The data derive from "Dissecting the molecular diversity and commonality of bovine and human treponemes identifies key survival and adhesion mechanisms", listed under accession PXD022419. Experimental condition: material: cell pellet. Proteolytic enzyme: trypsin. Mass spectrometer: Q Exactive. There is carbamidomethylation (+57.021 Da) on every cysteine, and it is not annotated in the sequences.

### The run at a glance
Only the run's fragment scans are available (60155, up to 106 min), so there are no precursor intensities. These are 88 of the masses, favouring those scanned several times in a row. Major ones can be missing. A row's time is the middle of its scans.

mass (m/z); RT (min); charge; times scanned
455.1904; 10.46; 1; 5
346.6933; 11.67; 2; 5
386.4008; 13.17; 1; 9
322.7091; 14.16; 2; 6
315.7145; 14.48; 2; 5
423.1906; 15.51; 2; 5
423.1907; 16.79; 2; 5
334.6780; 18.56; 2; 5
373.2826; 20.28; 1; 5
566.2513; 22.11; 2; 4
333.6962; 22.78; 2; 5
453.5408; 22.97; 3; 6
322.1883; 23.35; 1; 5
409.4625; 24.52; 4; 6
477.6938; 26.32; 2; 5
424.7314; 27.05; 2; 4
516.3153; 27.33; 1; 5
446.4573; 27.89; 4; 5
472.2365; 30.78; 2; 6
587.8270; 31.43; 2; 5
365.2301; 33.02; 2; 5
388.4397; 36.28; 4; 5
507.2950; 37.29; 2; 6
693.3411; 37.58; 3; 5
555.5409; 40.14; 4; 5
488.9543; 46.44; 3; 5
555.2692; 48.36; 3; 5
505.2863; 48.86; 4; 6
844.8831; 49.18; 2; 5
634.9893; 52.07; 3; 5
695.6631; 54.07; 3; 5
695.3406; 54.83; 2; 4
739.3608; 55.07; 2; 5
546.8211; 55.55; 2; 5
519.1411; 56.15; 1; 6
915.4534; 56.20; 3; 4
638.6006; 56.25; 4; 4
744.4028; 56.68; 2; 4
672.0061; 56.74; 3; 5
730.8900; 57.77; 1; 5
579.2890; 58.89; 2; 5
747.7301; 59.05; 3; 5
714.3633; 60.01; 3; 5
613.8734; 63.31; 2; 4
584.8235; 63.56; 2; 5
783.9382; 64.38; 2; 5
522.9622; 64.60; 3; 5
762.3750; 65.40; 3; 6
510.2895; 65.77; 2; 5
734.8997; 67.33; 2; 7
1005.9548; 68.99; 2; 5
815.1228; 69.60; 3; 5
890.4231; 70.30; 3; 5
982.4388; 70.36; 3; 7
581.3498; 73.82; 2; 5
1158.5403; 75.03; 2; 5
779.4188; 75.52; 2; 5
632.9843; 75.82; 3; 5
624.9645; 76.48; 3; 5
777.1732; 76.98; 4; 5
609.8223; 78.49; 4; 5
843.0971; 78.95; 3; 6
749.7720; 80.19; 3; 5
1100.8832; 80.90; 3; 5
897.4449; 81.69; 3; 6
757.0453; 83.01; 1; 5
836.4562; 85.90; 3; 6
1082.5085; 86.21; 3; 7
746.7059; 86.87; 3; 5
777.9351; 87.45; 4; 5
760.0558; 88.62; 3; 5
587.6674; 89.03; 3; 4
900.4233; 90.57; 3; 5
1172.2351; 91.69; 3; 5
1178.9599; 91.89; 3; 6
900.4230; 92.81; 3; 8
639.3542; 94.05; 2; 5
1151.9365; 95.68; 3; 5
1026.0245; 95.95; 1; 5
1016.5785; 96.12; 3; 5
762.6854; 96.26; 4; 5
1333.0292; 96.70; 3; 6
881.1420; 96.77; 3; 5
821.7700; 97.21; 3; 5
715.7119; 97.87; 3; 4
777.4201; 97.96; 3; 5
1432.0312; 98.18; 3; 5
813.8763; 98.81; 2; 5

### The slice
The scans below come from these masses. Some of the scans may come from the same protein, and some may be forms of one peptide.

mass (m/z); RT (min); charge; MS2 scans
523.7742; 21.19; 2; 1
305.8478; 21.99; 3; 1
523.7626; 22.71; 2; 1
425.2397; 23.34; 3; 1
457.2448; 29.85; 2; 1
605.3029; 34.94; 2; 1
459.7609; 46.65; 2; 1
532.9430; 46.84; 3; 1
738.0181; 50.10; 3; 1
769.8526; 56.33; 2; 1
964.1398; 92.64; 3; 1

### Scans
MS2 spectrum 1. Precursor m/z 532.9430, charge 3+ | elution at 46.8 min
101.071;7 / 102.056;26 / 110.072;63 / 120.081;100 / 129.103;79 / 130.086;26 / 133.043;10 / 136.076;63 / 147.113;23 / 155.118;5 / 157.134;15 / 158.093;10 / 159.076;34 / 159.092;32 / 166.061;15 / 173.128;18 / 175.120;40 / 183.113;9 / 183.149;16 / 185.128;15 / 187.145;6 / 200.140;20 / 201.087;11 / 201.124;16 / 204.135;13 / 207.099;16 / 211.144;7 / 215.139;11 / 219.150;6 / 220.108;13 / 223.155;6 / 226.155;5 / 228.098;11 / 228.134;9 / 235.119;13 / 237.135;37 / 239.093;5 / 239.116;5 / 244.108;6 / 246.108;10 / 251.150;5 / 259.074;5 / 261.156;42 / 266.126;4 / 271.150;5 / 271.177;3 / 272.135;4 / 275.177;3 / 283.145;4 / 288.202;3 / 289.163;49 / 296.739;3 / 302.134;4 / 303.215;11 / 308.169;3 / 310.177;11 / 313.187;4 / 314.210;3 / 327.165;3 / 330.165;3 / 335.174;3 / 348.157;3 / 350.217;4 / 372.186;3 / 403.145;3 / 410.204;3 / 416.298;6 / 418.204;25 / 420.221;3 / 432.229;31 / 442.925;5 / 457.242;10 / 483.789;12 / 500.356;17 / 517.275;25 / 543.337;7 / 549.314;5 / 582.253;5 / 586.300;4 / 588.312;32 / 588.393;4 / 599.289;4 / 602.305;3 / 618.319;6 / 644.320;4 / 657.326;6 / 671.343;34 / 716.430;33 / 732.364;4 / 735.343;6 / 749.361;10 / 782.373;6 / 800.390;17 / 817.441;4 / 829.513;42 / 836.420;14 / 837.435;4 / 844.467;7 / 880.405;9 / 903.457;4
Match: KPHTLFDTAEFYK
Estimated probability: 35%
Peak annotations:
immonium F 120.081
y1-H2O 129.103
immonium H 110.072
immonium Y 136.076
immonium E 102.056
y1-NH3 130.086
y1 147.113
y2 310.177
y3 457.242
y5 657.326
b2 226.155
b11^2+ 644.320
int(TAE) 302.134
b7^2+ 420.221
int(AEF) 348.157
Probably mixed in: TGSLSGNIEM[Oxidation]AVENR/3 at m/z 531.92, with b2 159.076, y1 175.120, b3 246.108, y2 289.163, y3 418.204, y4 517.275, y5 588.312, y6 735.343

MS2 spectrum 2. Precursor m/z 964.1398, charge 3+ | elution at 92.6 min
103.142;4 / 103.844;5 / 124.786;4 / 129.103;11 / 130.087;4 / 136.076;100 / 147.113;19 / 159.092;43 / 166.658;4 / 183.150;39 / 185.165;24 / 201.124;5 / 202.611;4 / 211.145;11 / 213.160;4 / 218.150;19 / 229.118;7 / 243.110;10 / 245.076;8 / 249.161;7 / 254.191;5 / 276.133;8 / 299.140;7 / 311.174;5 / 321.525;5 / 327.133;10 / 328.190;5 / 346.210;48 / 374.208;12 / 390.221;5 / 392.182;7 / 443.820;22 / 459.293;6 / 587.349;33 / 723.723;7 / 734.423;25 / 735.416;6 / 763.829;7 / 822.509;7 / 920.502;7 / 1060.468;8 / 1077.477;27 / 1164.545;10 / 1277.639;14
Match: VIDENTYNQPIYYLDEWFGAIGAAK
Estimated probability: 90%
Peak annotations:
immonium Y 136.076
y4 346.210
immonium W 159.092
int(PI-CO) 183.150
y7 587.349
b9 1077.477
y8 734.423
a2 185.165
y1 147.113
y2 218.150
y12 1277.639
int(PIY) 374.208
y1-H2O 129.103
int(PI) 211.145
int(NQ) 243.110
int(YY) 327.133
int(DE) 245.076
b9-NH3 1060.468
int(FGA) 276.133
y9 920.502
int(YY-CO) 299.140
int(YLD) 392.182
int(ID) 229.118
y5 459.293
y2-NH3 201.124
b3 328.190
b2 213.160
y1-NH3 130.087

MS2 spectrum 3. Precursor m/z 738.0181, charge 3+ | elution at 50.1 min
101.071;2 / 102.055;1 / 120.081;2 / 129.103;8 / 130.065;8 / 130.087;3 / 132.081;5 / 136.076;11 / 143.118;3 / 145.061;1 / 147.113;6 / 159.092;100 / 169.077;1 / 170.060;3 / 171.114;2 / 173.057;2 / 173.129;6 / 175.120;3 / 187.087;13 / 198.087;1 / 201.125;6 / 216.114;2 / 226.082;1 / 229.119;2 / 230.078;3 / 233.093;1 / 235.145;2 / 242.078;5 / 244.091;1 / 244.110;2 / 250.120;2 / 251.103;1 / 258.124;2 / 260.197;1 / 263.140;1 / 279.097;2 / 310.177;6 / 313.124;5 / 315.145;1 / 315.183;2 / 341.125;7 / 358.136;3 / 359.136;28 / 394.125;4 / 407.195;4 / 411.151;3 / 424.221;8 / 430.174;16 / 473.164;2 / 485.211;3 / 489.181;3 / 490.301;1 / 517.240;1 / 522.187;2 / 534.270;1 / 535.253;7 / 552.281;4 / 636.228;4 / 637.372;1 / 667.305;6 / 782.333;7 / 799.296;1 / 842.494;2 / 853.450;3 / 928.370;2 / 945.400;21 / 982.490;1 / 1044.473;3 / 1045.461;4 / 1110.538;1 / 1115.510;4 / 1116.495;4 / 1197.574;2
Match: VETAGDGTANVSGAESEFTTIR
Estimated probability: 90%
Peak annotations:
a2 201.125
y5-H2O^2+ 310.177
y1 175.120
y7 853.450
y11 1197.574
b2 229.119
immonium F 120.081
immonium E 102.055
y5 637.372
y8 982.490
y4 490.301
y10 1110.538

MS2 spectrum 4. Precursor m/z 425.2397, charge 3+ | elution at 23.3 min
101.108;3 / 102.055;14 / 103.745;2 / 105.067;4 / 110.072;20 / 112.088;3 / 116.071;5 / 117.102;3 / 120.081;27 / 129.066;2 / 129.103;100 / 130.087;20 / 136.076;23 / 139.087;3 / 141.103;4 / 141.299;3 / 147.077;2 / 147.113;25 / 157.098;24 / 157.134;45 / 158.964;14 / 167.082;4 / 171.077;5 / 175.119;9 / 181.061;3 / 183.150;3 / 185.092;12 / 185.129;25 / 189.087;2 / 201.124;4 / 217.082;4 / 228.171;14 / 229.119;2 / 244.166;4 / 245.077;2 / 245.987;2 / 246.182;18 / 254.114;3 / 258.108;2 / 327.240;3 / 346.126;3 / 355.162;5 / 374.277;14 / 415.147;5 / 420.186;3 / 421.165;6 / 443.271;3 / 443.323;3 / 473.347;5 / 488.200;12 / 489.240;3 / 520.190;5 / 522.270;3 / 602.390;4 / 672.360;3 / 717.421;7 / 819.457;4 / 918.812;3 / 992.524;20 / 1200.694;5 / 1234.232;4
Match: IAPSSTDEVKVK
Estimated probability: 99%
Peak annotations:
y1-H2O 129.103
a2 157.134
b2 185.129
y1 147.113
y1-NH3 130.087
y9 992.524
y2 246.182
immonium E 102.055
y3 374.277
y2-H2O 228.171
int(PSSTD) 488.200
y6 717.421
y4 473.347
y5 602.390
immonium K 101.108
int(TDE) 346.126
int(VKV) 327.240

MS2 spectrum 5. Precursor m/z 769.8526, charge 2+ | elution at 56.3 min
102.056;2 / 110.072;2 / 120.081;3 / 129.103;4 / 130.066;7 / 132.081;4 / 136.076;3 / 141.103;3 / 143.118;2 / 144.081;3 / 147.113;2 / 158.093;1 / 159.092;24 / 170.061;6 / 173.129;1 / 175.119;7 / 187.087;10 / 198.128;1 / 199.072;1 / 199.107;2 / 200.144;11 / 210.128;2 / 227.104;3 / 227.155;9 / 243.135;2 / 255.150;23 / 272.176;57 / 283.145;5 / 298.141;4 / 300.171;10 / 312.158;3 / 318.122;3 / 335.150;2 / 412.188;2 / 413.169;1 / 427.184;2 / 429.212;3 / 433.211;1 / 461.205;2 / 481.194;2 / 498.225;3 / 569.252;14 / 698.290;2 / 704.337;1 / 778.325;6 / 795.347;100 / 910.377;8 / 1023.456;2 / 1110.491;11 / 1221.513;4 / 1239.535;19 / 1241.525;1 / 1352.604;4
Match: WIESIDPEAYCR
Estimated probability: 99%
Peak annotations:
y6 795.347
a2 272.176
immonium W 159.092
y10 1239.535
y4 569.252
y9 1110.491
b2 300.171
y7 910.377
y1 175.119
y6-NH3 778.325
int(PEA) 298.141
y10-H2O 1221.513
immonium Y 136.076
y2-NH3 318.122
b3 429.212
int(PE) 227.104
int(IE) 243.135
y2 335.150
y8 1023.456
int(PE-CO) 199.107
int(PEAY) 461.205
immonium E 102.056
y5 698.290
y1-NH3 158.093
int(DPEA) 413.169

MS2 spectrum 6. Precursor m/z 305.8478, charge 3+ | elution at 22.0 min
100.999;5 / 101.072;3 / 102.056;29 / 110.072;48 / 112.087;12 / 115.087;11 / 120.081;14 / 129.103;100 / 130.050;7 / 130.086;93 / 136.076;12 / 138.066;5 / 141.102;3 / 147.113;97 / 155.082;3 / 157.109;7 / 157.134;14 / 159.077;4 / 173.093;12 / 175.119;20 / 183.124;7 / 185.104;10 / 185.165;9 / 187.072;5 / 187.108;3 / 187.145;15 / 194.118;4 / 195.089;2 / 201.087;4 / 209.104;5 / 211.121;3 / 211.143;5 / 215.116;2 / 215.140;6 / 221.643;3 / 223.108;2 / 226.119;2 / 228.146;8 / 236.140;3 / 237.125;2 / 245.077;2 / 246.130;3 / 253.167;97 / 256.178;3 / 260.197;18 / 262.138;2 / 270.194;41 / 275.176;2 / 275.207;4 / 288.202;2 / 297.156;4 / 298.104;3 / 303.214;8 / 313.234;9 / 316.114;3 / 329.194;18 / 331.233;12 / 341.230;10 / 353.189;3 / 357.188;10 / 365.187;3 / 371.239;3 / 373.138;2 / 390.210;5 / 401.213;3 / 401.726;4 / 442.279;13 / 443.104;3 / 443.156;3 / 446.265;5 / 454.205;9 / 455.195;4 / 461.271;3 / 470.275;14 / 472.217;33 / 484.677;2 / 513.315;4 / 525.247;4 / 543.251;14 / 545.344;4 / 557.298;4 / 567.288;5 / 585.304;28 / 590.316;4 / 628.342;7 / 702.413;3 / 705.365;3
Match: LRAEDAIK
Estimated probability: 99%
Peak annotations:
y1-H2O 129.103
y1 147.113
b2-NH3 253.167
y1-NH3 130.086
b2 270.194
int(RAED) 472.217
immonium E 102.056
b5 585.304
y2 260.197
b4 470.275
a4 442.279
y3 331.233
int(AE-CO) 173.093
immonium R-NH3 112.087
int(RAE) 357.188
b3 341.230
a3 313.234
int(RA) 228.146
y6-H2O 628.342
int(DA) 187.072
b5-H2O 567.288
y4 446.265
int(DA-CO) 159.077
y7^2+ 401.726
y5-H2O 557.298
int(AE) 201.087
int(AED) 316.114
int(AED-H2O) 298.104
int(ED) 245.077

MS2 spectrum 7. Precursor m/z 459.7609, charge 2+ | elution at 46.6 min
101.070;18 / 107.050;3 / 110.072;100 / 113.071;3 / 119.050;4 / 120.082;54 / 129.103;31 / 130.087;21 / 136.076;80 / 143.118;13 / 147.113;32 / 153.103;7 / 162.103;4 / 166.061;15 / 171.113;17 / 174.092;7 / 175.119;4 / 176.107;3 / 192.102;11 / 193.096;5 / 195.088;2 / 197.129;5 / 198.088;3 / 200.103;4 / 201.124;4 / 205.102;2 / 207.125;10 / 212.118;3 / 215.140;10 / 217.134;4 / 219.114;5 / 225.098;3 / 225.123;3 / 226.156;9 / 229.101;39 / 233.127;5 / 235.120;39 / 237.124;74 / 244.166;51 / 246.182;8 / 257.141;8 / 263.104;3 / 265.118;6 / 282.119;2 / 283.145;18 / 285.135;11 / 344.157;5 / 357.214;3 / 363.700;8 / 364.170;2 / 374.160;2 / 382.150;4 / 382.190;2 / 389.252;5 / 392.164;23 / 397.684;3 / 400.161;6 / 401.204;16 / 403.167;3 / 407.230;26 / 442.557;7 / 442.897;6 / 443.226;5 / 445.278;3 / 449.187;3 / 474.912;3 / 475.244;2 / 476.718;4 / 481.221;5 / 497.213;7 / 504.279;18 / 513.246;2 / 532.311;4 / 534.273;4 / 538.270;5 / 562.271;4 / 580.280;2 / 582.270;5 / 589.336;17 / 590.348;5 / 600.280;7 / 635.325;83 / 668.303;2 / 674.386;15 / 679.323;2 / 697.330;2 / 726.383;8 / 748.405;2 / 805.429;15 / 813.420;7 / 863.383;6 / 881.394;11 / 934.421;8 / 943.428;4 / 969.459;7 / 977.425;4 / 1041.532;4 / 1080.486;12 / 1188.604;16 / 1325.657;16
Match: IGIPMYPK
Estimated probability: 99%
Peak annotations:
y5 635.325
immonium Y 136.076
y2 244.166
y1 147.113
y1-H2O 129.103
y3 407.230
int(PMY) 392.164
y1-NH3 130.087
b2 171.113
y7 805.429
a2 143.118
y2-H2O 226.156
b2-H2O 153.103
y4 538.270
y6 748.405

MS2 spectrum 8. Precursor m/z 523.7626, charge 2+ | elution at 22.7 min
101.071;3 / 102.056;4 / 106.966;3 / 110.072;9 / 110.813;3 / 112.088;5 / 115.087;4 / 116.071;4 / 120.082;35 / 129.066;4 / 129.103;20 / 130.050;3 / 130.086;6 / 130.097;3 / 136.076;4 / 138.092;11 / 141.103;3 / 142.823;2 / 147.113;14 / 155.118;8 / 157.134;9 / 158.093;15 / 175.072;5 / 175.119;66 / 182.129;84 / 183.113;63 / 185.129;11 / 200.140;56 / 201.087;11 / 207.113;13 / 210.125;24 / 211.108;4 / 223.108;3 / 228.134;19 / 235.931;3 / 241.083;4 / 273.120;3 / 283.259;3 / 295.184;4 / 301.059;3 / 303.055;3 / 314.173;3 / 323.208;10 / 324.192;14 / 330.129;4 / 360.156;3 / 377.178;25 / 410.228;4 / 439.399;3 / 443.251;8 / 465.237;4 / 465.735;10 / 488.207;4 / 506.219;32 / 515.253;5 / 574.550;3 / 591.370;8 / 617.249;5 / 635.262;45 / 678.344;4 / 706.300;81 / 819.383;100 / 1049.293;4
Match: QVLAEESDR
Estimated probability: 99%
Peak annotations:
y7 819.383
y6 706.300
y1 175.119
a2 200.140
y5 635.262
y4 506.219
y3 377.178
b2-H2O 210.125
b2 228.134
y1-NH3 158.093
b3-NH3 324.192
int(LA) 185.129
int(AE) 201.087
b3-H2O 323.208
int(LA-CO) 157.134
y5-H2O 617.249
immonium R-NH3 112.088
b2-NH3 211.108
y4-H2O 488.207
int(AEE) 330.129
immonium E 102.056
a1 101.071
y2-NH3 273.120
int(LAE) 314.173

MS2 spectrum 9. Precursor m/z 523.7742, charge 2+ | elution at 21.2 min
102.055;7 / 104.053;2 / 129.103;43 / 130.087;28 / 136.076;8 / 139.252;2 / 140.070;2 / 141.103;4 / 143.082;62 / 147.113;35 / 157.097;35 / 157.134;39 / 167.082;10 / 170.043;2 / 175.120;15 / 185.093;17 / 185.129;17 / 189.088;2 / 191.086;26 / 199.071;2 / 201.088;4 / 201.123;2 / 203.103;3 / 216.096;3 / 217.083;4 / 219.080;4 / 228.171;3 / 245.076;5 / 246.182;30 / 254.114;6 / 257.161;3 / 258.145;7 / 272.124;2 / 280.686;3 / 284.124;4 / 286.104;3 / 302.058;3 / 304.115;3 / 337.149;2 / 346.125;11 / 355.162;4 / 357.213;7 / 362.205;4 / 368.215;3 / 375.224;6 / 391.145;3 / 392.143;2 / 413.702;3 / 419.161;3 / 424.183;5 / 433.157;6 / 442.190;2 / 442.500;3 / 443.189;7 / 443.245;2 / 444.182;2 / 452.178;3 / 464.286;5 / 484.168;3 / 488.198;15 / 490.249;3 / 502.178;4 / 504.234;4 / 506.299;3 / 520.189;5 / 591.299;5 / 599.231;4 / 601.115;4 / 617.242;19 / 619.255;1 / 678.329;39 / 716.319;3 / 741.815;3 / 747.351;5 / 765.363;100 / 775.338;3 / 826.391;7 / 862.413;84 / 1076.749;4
Compared with scan 4, this peptide measures about 227.16 Da lighter. Shared peaks include scan 4's b2, y1 and y2. Shifted by that mass: scan 4's y5 to 375.224 (y3 here), y6 to 490.249 (y4 here), y9 to 765.363 (y7 here).
Match: IAPSSTDEVK
Estimated probability: 99%
Peak annotations:
y7 765.363
y8 862.413
y1-H2O 129.103
y6 678.329
a2 157.134
int(PS-CO) 157.097
y1 147.113
y2 246.182
y1-NH3 130.087
int(PSSTDE) 617.242
b2 185.129
int(PS) 185.093
int(PSSTD) 488.198
int(TDE) 346.125
int(PS-H2O) 167.082
immonium E 102.055
y3-H2O 357.213
int(STDE) 433.157
int(PSS-H2O) 254.114
y3 375.224
int(DE) 245.076
y7-H2O 747.351
y5 591.299
int(TD) 217.083
int(STD) 304.115
int(STD-H2O) 286.104
y2-H2O 228.171
y4 490.249
int(SSTD) 391.145
int(TD-H2O) 199.071
int(PSS) 272.124
int(ST) 189.088

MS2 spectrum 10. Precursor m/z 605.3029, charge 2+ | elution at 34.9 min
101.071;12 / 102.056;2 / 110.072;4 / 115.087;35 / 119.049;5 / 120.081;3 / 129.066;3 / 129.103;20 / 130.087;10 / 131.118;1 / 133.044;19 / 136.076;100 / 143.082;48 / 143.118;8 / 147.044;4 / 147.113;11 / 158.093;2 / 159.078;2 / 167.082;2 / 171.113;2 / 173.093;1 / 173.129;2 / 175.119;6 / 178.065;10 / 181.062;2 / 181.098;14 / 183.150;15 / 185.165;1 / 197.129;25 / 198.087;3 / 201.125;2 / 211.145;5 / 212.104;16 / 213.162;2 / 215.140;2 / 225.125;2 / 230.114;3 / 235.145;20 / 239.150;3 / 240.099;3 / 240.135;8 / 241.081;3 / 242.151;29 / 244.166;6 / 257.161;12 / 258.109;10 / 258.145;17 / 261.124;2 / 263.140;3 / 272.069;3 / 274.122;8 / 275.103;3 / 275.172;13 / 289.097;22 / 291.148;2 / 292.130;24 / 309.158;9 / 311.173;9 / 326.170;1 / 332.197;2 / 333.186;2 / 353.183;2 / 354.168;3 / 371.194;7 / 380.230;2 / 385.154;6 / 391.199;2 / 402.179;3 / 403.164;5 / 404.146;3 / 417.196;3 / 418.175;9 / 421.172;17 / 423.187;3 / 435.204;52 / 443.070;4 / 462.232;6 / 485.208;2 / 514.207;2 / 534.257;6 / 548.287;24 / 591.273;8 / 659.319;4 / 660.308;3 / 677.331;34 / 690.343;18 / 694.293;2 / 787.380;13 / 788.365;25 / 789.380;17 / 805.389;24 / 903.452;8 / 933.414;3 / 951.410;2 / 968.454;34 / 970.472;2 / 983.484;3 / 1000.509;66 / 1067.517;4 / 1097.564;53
Match: AAVYQELCQK
Estimated probability: 99%
Peak annotations:
immonium Y 136.076
y3 435.204
b2 143.082
a2 115.087
y5 677.331
y7 968.454
b3 242.151
y6-NH3 788.365
int(YQ) 292.130
y4 548.287
y6 805.389
int(CQ) 289.097
y1-H2O 129.103
int(VY-CO) 235.145
immonium C(cam) 133.044
y2-NH3 258.145
int(YQE) 421.172
y6-H2O 787.380
y2 275.172
immonium Q 101.071
y2-H2O 257.161
y1 147.113
int(QE) 258.109
y1-NH3 130.087
y3-NH3 418.175
int(AV-CO) 143.118
int(LC) 274.122
int(QEL) 371.194
int(ELC-H2O) 385.154
int(YQEL) 534.257
int(ELC) 403.164
y5-H2O 659.319
y8 1067.517
y3-H2O 417.196
y5-NH3 660.308
int(QE-CO) 230.114
int(LCQ) 402.179
int(VY) 263.140
int(QE-H2O) 240.099
int(QEL-H2O) 353.183
int(AV) 171.113
immonium E 102.056
int(VYQ) 391.199
Probably mixed in: LPPNVVEESAR/2 at m/z 605.83, with y1 175.119, b2 211.145, y3 333.186, y4 462.232, y5 591.273, y6 690.343, y8 903.452, y9 1000.509, y10 1097.564

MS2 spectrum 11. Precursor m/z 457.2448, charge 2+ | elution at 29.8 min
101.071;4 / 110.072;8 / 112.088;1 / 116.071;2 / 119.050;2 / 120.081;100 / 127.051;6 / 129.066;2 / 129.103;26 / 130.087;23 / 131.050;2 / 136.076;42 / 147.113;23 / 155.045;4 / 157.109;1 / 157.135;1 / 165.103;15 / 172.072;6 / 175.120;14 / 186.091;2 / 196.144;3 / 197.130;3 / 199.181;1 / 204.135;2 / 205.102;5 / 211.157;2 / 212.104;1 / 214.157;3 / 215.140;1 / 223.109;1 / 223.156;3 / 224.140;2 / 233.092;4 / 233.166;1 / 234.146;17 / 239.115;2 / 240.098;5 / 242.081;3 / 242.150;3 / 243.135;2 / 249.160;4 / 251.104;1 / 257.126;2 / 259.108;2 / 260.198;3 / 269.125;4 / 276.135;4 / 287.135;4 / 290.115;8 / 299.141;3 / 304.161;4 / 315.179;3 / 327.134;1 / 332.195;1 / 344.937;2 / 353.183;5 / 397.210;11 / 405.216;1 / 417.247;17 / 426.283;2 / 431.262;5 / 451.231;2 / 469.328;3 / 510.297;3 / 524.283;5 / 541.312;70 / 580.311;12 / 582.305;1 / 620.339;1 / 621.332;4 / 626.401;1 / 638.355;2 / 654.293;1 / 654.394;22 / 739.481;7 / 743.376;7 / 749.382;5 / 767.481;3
Match: FQQLYSK
Estimated probability: 98%
Peak annotations:
immonium F 120.081
immonium Y 136.076
y1-H2O 129.103
y1 147.113
y1-NH3 130.087
y2 234.146
y3 397.210
y6-NH3 749.382
y5-NH3 621.332
b2 276.135
int(YS-H2O) 233.092
immonium Q 101.071
int(QL-CO) 214.157
y4 510.297
int(QL) 242.150
b2-NH3 259.108
y5 638.355
int(QQ) 257.126
y5-H2O 620.339
int(YS) 251.104
int(YS-CO) 223.109
int(QLY) 405.216
Probably mixed in: RVVADIIK/2 at m/z 457.30, with y2 260.198, b4 426.283, b5 541.312, b6 654.394, b7 767.481

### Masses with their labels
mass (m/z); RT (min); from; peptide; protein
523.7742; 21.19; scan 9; IAPSSTDEVK; Uncharacterized protein (A0A0B7GZK3)
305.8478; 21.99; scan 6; LRAEDAIK; Uncharacterized protein (A0A0B7GZK3)
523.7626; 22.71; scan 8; QVLAEESDR; Uncharacterized protein (A0A0B7GZK3)
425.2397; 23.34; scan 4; IAPSSTDEVKVK; Uncharacterized protein (A0A0B7GZK3)
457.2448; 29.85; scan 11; FQQLYSK; Uncharacterized protein (A0A0B7GZK3)
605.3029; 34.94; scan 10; AAVYQELCQK; Uncharacterized protein (A0A0B7GZK3)
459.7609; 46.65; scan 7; IGIPMYPK; Uncharacterized protein (A0A0B7GZK3)
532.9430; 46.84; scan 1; KPHTLFDTAEFYK (only a guess); Uncharacterized protein (A0A0B7GZK3), if the peptide is right
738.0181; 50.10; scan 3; VETAGDGTANVSGAESEFTTIR; Uncharacterized protein (A0A0B7GZK3)
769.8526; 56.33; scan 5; WIESIDPEAYCR; Uncharacterized protein (A0A0B7GZK3)
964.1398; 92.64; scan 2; VIDENTYNQPIYYLDEWFGAIGAAK; Uncharacterized protein (A0A0B7GZK3)

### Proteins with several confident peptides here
- Scans 2, 3, 4, 5, 6, 7, 8, 9, 10 and 11: 10 peptides of Uncharacterized protein (FUT82_16415, A0A0B7GZK3, Treponema phagedenis). These scans cover residues 76-84, 160-196, 204-210, 230-237, 305-326, 367-378, 419-426 and 522-531 of its 541 residues. Scan 1 may belong here too.